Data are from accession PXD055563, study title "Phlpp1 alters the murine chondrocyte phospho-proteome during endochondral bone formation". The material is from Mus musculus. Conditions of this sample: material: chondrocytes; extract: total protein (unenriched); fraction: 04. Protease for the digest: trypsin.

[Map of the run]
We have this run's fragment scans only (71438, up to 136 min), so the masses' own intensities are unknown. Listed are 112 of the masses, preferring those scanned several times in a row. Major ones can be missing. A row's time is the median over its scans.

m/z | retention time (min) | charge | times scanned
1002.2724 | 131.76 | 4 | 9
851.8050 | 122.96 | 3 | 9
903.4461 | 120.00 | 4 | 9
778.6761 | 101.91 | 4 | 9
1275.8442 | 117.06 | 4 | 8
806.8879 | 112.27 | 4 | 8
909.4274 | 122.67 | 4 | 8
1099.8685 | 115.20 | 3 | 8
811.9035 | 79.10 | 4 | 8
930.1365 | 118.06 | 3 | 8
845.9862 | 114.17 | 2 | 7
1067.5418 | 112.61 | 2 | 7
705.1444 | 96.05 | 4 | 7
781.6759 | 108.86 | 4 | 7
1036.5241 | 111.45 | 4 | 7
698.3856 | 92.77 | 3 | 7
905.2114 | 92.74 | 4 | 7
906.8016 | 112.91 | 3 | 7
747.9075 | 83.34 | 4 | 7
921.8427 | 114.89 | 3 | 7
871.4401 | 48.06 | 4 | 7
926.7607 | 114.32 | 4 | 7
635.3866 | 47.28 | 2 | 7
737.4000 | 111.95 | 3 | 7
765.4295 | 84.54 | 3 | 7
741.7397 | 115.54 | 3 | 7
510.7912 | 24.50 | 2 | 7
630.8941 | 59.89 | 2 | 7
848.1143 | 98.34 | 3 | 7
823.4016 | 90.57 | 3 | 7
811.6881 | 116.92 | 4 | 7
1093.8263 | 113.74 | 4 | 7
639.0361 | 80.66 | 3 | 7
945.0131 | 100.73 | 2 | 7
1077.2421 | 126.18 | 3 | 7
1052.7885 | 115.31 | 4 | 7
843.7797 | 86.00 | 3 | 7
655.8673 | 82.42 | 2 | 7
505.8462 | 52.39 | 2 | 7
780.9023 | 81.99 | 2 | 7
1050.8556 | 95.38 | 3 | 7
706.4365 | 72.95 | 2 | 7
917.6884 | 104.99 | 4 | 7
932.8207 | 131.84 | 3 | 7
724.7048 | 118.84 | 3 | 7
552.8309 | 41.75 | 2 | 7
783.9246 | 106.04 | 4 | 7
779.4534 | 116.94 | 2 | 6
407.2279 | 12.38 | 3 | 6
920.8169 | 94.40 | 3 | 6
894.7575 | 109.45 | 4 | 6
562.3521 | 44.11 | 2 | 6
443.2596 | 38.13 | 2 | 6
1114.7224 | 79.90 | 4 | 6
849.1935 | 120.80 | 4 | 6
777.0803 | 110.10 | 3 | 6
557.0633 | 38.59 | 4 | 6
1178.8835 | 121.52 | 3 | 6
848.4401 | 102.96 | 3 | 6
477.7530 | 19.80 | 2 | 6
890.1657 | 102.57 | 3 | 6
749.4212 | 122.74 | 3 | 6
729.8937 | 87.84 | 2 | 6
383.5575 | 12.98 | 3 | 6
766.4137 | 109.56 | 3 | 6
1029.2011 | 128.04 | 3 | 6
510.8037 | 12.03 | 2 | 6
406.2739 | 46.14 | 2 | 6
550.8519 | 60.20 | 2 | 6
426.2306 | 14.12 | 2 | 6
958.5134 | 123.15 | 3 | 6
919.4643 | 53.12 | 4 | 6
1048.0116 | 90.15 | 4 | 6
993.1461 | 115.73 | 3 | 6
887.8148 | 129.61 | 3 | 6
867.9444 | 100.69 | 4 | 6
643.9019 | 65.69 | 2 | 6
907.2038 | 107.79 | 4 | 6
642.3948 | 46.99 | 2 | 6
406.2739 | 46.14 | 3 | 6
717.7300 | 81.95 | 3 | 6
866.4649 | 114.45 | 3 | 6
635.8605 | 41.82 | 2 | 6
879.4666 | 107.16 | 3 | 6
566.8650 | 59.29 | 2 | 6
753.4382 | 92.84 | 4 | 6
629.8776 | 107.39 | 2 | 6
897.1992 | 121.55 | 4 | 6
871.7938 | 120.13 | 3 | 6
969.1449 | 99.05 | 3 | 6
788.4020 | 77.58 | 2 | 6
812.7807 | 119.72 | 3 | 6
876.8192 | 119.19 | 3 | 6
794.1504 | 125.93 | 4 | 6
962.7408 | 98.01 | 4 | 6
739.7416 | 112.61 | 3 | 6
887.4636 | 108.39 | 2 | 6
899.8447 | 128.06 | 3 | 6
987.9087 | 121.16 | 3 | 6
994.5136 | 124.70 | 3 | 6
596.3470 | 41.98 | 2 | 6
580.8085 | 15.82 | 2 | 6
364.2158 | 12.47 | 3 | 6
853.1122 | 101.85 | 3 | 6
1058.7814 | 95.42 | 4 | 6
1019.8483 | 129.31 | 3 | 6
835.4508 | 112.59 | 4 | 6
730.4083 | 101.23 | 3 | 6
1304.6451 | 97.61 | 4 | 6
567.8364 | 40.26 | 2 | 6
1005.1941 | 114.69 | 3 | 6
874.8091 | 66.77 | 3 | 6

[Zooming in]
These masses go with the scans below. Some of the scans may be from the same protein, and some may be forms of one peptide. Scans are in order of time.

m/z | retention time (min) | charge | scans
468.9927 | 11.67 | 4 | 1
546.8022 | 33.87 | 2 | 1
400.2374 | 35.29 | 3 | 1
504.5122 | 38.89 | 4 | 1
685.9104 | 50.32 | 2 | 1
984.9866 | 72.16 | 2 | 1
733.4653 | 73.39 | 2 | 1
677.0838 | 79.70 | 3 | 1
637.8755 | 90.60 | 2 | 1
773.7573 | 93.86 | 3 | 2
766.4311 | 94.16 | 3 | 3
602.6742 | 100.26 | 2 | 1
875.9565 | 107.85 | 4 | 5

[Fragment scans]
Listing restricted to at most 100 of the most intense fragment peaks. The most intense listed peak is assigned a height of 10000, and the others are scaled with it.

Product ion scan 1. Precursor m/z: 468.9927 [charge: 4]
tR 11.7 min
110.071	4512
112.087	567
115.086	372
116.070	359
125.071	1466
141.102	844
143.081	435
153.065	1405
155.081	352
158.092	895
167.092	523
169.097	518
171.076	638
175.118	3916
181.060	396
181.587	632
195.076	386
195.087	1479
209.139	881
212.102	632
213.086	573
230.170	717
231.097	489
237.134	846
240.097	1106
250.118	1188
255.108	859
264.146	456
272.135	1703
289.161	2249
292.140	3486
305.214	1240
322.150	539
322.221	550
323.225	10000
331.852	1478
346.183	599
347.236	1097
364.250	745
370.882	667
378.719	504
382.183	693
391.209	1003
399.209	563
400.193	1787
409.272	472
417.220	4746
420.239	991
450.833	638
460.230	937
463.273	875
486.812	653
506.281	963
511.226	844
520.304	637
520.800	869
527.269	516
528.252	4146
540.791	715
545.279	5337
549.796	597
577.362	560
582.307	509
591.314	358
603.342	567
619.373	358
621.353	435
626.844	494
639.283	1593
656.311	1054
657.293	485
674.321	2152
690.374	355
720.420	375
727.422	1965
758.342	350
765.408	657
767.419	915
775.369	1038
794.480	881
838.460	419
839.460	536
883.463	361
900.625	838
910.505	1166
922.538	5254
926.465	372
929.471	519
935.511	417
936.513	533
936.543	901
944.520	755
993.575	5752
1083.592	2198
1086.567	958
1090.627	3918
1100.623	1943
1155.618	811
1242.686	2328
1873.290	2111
Identified fragments:
175.118,y1
289.161,y2
417.220,y3
545.279,y4
674.321,y5
775.369,y6
910.505,b6
506.281,b7^2+
549.796,b8^2+
158.092,y1-NH3
272.135,y2-NH3
399.209,y3-H2O
400.193,y3-NH3
527.269,y4-H2O
528.252,y4-NH3
656.311,y5-H2O
657.293,y5-NH3
758.342,y6-NH3
540.791,b8-H2O^2+
591.314,b9-H2O^2+
110.071,H immonium
112.087,R-NH3 immonium
305.214,cleaved tag
Top candidate: [TMTpro]-PGHVSQTSTEQQNR, 99%
Protein: G-patch domain and KOW motifs-containing protein (Gpkow, Q56A08)

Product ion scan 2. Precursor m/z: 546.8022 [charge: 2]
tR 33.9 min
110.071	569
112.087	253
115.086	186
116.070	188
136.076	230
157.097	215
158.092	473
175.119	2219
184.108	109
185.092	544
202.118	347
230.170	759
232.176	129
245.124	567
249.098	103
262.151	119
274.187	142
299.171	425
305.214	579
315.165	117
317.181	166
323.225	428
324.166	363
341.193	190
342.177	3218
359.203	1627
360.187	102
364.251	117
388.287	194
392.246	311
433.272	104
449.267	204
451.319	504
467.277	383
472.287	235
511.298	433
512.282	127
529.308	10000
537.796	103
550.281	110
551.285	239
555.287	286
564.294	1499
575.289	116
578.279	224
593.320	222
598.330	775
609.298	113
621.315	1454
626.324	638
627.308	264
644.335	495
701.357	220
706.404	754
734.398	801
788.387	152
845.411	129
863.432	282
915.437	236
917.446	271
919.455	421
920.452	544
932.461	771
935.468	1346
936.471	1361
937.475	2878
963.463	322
Identified fragments:
175.119,y1
262.151,y2
359.203,y3
472.287,y4
529.308,y5
644.335,y6
701.357,y7
392.246,b1
449.267,b2
564.294,b3
621.315,b4
734.398,b5
158.092,y1-NH3
245.124,y2-NH3
341.193,y3-H2O
342.177,y3-NH3
511.298,y5-H2O
512.282,y5-NH3
626.324,y6-H2O
627.308,y6-NH3
364.251,a1
593.320,a4
706.404,a5
537.796,precursor-H2O^2+
157.097,int(PS-CO)
185.092,int(PS)
112.087,R-NH3 immonium
305.214,cleaved tag
Top candidate: [TMTpro]-SGN[Deamidated]GIPSR, 99%
Protein: Ubiquitin conjugation factor E4 A (Ube4a, E9Q735)

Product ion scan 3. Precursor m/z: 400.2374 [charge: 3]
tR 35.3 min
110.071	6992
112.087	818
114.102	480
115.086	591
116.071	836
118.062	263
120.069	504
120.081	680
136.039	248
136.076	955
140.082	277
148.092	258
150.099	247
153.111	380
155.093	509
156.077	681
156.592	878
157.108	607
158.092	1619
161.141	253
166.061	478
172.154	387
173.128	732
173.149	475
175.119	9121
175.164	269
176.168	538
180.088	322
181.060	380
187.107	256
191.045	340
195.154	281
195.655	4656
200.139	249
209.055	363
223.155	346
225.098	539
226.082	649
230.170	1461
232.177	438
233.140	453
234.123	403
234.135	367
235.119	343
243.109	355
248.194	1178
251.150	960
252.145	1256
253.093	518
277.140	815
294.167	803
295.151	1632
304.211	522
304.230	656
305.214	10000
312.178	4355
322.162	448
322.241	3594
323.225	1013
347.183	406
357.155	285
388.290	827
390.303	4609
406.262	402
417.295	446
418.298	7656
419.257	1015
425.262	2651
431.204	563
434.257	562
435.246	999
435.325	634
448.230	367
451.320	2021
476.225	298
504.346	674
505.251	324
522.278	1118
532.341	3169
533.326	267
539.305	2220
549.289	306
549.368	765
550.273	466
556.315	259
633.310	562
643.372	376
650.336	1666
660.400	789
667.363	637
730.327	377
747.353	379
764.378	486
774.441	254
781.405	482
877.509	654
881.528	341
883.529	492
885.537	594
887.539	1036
Identified fragments:
175.119,y1
312.178,y2
156.592,y2^2+
425.262,y3
539.305,y4
667.363,y5
781.405,y6
418.298,b1
532.341,b2
660.400,b3
774.441,b4
157.108,y1-H2O
158.092,y1-NH3
294.167,y2-H2O
295.151,y2-NH3
522.278,y4-NH3
650.336,y5-NH3
764.378,y6-NH3
643.372,b3-NH3
390.303,a1
504.346,a2
223.155,int(LH-CO)
243.109,int(NQ)
251.150,int(LH)
110.071,H immonium
112.087,R-NH3 immonium
305.214,cleaved tag
Top candidate: [TMTpro]-INQNLHR, 99%
Protein: Ubiquitin conjugation factor E4 A (Ube4a, E9Q735)

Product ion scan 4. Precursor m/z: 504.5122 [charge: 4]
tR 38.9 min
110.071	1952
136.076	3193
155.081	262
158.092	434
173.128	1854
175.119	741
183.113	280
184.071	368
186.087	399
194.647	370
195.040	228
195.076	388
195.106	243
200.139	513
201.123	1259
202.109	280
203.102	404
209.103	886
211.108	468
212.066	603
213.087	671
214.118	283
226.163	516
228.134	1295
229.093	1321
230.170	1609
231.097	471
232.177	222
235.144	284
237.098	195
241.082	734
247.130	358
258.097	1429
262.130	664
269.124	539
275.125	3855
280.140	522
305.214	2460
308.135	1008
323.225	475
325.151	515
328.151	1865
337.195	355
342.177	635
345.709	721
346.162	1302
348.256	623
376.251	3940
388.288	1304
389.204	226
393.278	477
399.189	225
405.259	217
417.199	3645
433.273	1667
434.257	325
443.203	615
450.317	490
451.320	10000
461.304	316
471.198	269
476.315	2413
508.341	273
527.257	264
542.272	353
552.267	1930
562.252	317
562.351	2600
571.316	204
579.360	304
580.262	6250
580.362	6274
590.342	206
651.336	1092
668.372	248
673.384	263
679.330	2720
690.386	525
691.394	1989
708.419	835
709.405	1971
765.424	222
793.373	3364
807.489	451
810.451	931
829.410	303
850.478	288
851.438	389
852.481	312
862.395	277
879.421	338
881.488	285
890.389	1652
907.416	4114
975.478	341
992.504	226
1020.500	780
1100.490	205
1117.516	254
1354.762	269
Identified fragments:
451.320,y1
226.163,y1^2+
580.362,y2
709.405,y3
810.451,y4
881.488,y5
275.125,b2
346.162,b3
417.199,b4
209.103,b4^2+
580.262,b5
679.330,b6
793.373,b7
907.416,b8
1020.500,b9
562.351,y2-H2O
691.394,y3-H2O
328.151,b3-H2O
399.189,b4-H2O
562.252,b5-H2O
890.389,b8-NH3
1117.516,b10-NH3
247.130,a2
389.204,a4
552.267,a5
651.336,a6
879.421,a8
992.504,a9
158.092,int(NA-CO)
186.087,int(NA)
200.139,int(NL-CO)
203.102,int(TE-CO)
213.087,int(TE-H2O)
214.118,int(VN)
228.134,int(NL)
229.093,int(NN)
231.097,int(TE)
280.140,int(HAA)
342.177,int(NNL)
443.203,int(HAAY)
110.071,H immonium
136.076,Y immonium
305.214,cleaved tag
Top candidate: HHAAYVNNLNATEEK[TMTpro], 99%
Protein: Superoxide dismutase [Mn], mitochondrial (Sod2, P09671)

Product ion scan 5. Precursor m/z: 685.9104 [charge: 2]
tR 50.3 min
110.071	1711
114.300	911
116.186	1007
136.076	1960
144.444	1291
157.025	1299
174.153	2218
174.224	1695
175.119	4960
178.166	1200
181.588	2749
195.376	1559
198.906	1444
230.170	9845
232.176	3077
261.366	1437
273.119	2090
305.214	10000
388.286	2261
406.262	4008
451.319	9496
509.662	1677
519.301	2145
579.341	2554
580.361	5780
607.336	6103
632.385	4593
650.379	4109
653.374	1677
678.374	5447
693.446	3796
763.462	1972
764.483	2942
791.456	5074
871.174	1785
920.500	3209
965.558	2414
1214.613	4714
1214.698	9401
Identified fragments:
451.319,y1
580.361,y2
693.446,y3
764.483,y4
965.558,y6
406.262,b1
607.336,b3
678.374,b4
791.456,b5
920.500,b6
579.341,a3
650.379,a4
763.462,a5
273.119,int(SNA)
305.214,cleaved tag
Top candidate: [TMTpro]-TSNALEK[TMTpro], 99%
Protein: Stromal membrane-associated protein 2 (Smap2, Q7TN29)

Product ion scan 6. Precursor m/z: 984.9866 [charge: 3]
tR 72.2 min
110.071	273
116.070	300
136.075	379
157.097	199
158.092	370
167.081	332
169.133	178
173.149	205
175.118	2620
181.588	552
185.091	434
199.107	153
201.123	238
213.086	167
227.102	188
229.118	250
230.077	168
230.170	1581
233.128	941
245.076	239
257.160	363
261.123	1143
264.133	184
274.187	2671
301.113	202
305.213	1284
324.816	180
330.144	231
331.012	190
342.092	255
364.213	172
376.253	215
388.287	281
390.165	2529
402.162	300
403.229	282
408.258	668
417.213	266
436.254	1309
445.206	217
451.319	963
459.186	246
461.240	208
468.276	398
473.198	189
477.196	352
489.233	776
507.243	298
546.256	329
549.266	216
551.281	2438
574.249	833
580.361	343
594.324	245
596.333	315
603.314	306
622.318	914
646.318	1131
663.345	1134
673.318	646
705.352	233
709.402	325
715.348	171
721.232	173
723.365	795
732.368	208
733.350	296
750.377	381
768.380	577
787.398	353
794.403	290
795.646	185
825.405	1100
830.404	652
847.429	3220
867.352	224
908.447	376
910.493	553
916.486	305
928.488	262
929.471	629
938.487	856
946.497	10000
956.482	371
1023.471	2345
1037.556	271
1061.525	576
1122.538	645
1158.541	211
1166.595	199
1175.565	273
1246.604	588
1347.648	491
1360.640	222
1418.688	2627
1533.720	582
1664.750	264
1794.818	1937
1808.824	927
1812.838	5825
Identified fragments: no ion series assigned
Top candidate: none found

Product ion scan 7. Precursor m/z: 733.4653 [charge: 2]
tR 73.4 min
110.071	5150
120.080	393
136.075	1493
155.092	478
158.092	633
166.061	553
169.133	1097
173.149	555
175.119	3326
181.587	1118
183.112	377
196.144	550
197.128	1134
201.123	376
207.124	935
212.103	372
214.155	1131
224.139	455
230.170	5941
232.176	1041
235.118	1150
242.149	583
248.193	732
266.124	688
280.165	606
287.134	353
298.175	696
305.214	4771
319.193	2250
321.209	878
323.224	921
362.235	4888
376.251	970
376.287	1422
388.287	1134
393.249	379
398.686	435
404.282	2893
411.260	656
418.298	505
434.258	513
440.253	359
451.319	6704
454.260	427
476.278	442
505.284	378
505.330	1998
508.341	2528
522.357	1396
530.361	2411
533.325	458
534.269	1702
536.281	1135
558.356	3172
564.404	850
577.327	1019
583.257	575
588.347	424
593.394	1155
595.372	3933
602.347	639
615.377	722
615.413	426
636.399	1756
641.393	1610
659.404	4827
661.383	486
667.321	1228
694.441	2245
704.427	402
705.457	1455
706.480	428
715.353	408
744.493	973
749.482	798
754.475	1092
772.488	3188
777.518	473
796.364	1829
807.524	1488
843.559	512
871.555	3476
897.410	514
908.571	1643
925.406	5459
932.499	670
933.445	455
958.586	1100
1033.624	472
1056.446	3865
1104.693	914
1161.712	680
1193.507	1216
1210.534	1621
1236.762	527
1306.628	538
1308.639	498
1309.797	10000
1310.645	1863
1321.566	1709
Identified fragments:
451.319,y1
508.341,y2
595.372,y3
694.441,y4
807.524,y5
908.571,y6
1104.693,y8
362.235,b1
558.356,b3
659.404,b4
772.488,b5
871.555,b6
958.586,b7
641.393,b4-H2O
754.475,b5-H2O
530.361,a3
744.493,a5
843.559,a6
280.165,int(PVT-H2O)
298.175,int(PVT)
411.260,int(PVTI)
305.214,cleaved tag
Top candidate: [TMTpro]-GPVTIVSGK[TMTpro], 99%
Protein: MKIAA0187 protein (Bms1, Q6ZQH0)
Likely also present: [TMTpro]-AC[Carbamidomethyl]MEEMHQVAIAAK[TMTpro] (3+, m/z 733.05): y2 522.357, b2 536.281, y3 593.394, b3 667.321, y4 706.480, y5 777.518, b4 796.364, b5 925.406, b6 1056.446, b7 1193.507, b8 1321.566

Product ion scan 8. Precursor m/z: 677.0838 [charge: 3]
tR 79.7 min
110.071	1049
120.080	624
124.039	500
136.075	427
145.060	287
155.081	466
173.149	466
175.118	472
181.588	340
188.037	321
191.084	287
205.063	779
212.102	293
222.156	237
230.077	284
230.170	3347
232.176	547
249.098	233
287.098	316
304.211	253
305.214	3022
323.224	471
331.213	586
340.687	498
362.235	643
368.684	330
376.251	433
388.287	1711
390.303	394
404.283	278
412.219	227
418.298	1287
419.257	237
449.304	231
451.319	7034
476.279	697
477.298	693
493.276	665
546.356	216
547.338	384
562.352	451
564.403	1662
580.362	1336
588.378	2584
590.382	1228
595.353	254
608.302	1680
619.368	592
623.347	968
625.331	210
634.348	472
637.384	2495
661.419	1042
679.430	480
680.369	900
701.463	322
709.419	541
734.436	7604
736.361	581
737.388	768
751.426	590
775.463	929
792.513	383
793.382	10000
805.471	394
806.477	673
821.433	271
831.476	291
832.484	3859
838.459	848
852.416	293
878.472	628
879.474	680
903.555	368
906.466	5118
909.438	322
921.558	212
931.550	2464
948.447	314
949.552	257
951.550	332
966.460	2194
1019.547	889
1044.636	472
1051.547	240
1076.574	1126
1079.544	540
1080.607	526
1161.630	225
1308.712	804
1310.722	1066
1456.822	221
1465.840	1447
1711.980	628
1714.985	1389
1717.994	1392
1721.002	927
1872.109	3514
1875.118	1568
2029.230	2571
Identified fragments:
451.319,y1
564.403,y2
679.430,y3
792.513,y4
921.558,y5
806.477,y8^2+
418.298,b1
547.338,b2
619.368,b5^2+
1465.840,b7
661.419,y3-H2O
331.213,y3-H2O^2+
390.303,a1
2029.230,precursor
305.214,cleaved tag
Top candidate: [TMTpro]-IEK[TMTpro]EELDLK[TMTpro], 99%
Protein: NudC domain-containing protein 1 (Nudcd1, Q6PIP5)

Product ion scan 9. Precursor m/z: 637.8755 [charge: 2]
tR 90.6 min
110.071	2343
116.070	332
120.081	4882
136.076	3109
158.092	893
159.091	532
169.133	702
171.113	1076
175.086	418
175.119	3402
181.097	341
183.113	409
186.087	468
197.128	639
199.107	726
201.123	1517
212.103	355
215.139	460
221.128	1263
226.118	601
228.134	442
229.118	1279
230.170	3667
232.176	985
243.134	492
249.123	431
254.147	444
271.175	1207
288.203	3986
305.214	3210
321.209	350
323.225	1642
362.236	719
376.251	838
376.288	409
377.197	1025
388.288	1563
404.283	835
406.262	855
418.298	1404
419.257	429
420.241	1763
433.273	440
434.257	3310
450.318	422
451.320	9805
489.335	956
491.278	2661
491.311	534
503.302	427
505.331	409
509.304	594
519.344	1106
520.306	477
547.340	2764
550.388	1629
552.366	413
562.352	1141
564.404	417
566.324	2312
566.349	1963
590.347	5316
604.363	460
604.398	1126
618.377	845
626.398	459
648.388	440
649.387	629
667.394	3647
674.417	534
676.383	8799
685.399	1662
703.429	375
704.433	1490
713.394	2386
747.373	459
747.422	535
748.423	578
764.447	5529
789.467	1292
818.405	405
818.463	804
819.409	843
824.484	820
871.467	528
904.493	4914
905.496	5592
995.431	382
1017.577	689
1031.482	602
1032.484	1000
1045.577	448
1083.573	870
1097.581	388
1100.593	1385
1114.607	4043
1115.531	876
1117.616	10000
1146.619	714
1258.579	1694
Identified fragments:
175.119,y1
288.203,y2
871.467,y7
404.283,b1
491.311,b2
604.398,b3
824.484,b5
158.092,y1-NH3
271.175,y2-NH3
376.288,a1
136.076,Y immonium
305.214,cleaved tag
Top candidate: [TMTpro]-VSLYGYLR, 90%
Protein: MKIAA0187 protein (Bms1, Q6ZQH0)
Likely also present: [TMTpro]-EIEIDIEPTDK[TMTpro] (3+, m/z 637.36): y1 451.320, b2 547.340, y2 566.349, y3 667.394, b3 676.383, y4 764.447, b4 789.467, b5 904.493, b6 1017.577, b7 1146.619

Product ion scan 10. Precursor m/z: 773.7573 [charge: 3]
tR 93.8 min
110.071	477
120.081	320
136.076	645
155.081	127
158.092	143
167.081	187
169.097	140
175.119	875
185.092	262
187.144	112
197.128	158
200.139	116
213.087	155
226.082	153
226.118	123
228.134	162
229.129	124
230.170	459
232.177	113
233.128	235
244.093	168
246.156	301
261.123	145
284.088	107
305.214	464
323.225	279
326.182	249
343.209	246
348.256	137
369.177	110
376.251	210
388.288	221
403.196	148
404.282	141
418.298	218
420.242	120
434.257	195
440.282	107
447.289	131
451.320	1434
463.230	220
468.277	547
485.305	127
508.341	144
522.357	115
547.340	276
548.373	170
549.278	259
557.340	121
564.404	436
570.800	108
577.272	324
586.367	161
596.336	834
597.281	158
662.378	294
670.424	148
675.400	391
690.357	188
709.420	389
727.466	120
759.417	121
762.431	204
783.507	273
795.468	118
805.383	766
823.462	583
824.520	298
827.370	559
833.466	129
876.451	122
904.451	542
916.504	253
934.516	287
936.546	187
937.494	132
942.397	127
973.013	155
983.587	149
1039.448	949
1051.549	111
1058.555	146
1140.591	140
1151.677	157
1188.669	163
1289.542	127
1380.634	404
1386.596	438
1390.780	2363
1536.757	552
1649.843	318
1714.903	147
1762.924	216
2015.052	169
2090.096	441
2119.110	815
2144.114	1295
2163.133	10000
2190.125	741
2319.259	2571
Identified fragments: no ion series assigned
Top candidate: no reliable match

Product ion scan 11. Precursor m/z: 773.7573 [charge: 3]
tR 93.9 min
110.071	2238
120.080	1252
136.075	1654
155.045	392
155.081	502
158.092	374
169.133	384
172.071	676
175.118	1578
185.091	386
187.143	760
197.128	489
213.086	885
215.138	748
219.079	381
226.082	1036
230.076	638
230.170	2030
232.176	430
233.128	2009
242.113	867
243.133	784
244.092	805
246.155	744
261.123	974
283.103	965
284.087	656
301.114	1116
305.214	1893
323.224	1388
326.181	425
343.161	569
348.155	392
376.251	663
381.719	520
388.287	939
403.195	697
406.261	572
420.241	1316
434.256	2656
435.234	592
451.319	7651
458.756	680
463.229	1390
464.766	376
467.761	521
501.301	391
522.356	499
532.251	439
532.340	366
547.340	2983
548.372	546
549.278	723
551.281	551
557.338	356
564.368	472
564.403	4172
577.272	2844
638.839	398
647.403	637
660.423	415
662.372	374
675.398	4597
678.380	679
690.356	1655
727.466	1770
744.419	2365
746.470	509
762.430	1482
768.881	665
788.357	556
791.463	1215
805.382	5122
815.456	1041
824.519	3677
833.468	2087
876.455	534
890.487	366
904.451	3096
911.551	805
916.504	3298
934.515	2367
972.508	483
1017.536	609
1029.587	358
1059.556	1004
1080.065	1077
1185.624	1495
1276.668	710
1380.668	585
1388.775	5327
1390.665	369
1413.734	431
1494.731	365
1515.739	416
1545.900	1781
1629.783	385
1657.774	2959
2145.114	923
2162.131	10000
Identified fragments: no ion series assigned
Top candidate: unknown

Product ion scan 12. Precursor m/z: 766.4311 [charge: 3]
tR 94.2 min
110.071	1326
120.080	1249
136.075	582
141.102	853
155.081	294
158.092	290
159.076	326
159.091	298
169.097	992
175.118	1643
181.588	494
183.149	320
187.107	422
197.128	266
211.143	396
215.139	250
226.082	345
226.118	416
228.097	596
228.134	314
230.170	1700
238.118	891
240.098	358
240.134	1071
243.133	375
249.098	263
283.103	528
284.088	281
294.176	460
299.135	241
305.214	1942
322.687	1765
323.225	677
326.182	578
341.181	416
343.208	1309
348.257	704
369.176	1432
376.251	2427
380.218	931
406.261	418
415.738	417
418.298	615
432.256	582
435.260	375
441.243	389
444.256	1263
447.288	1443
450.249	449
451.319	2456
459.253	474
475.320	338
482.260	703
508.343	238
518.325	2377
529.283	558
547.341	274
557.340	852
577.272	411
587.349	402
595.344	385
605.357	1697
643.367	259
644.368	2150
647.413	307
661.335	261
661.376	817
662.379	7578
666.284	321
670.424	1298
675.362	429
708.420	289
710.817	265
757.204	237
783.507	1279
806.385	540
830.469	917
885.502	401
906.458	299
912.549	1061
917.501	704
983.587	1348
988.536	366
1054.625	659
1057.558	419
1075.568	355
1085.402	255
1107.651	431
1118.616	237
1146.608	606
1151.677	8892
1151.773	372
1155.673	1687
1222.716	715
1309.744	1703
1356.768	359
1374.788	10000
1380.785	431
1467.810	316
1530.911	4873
Identified fragments:
175.118,y1
343.208,y3
444.256,y4
557.340,y5
670.424,y6
783.507,y7
912.549,y8
983.587,y9
1054.625,y10
1151.677,y11
1222.716,y12
1309.744,y13
1380.785,y14
1467.810,y15
376.251,b1
447.288,b2
518.325,b3
605.357,b4
662.379,b5
830.469,b7
917.501,b8
988.536,b9
1075.568,b10
1146.608,b11
158.092,y1-NH3
326.182,y3-NH3
587.349,b4-H2O
644.368,b5-H2O
1057.558,b10-H2O
348.257,a1
1118.616,a11
141.102,int(PA-CO)
155.081,int(GP)
159.076,int(AS)
169.097,int(PA)
197.128,int(LT-H2O)
215.139,int(LT)
226.118,int(GPA)
240.134,int(APA)
243.133,int(EI)
369.176,int(PAAE)
482.260,int(PAAEI)
595.344,int(PAAEIL)
305.214,cleaved tag
Top candidate: [TMTpro]-AAASGPASASAPAAEILLTPAR, 99%
Protein: Integral membrane protein 2C (Itm2c, Q91VK4)

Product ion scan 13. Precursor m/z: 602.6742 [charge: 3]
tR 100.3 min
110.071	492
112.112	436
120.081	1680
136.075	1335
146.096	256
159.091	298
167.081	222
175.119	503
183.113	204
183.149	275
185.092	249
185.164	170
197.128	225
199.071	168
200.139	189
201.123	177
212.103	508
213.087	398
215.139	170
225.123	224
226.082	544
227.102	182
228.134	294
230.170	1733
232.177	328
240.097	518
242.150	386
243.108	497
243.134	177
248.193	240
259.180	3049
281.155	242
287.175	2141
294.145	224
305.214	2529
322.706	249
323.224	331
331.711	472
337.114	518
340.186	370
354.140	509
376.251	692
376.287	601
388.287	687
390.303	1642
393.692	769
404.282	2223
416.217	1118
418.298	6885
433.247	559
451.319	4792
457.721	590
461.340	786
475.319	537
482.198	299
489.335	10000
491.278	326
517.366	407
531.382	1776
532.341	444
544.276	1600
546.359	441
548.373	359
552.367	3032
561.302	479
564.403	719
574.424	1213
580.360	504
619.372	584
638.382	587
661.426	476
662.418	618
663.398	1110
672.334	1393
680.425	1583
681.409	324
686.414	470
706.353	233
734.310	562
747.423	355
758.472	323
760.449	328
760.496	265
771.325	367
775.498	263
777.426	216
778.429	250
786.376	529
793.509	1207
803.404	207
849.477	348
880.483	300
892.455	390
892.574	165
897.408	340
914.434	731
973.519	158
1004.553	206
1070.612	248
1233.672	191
Identified fragments: no ion series assigned
Top candidate: none found

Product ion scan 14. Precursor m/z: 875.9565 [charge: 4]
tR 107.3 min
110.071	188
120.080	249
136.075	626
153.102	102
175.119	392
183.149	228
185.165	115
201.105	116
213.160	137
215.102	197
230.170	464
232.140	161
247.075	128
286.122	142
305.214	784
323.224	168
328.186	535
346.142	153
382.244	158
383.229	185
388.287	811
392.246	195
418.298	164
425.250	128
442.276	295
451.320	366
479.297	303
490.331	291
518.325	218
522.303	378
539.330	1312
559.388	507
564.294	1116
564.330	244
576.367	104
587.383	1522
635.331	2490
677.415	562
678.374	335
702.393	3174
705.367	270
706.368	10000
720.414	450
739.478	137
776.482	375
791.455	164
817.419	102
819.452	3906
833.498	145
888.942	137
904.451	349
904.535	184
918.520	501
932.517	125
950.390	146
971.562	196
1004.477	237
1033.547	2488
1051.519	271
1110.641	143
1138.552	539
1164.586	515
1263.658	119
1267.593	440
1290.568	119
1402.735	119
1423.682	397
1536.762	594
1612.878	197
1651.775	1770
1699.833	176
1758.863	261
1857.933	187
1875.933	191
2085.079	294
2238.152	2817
Identified fragments: no ion series assigned
Top candidate: none found

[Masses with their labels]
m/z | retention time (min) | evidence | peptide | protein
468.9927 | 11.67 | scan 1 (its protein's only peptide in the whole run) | [TMTpro]-PGHVSQTSTEQQNR | Gpkow (rests on one peptide)
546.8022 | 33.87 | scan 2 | [TMTpro]-SGN[Deamidated]GIPSR | Ube4a
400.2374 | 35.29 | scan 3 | [TMTpro]-INQNLHR | Ube4a
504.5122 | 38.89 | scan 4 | HHAAYVNNLNATEEK[TMTpro] | Sod2
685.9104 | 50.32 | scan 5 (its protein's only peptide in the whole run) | [TMTpro]-TSNALEK[TMTpro] | Smap2 (rests on one peptide)
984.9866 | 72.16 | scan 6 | no label | -
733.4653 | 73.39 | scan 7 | [TMTpro]-GPVTIVSGK[TMTpro] | Bms1
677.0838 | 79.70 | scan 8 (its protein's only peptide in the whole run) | [TMTpro]-IEK[TMTpro]EELDLK[TMTpro] | Nudcd1 (rests on one peptide)
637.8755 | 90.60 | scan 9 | [TMTpro]-VSLYGYLR | Bms1
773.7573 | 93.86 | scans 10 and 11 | no label | -
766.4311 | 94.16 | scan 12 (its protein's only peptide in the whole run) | [TMTpro]-AAASGPASASAPAAEILLTPAR | Itm2c (rests on one peptide)
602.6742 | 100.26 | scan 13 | no label | -
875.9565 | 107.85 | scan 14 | no label | -

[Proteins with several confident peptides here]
- Scans 2 and 3: 2 peptides of Ubiquitin conjugation factor E4 A (Ube4a, E9Q735). These scans cover residues 105-112 and 532-538 of its 1028 residues.
- Scans 7 and 9: 2 peptides of MKIAA0187 protein (Bms1, Q6ZQH0). These scans cover residues 119-127 and 283-290 of its 1287 residues.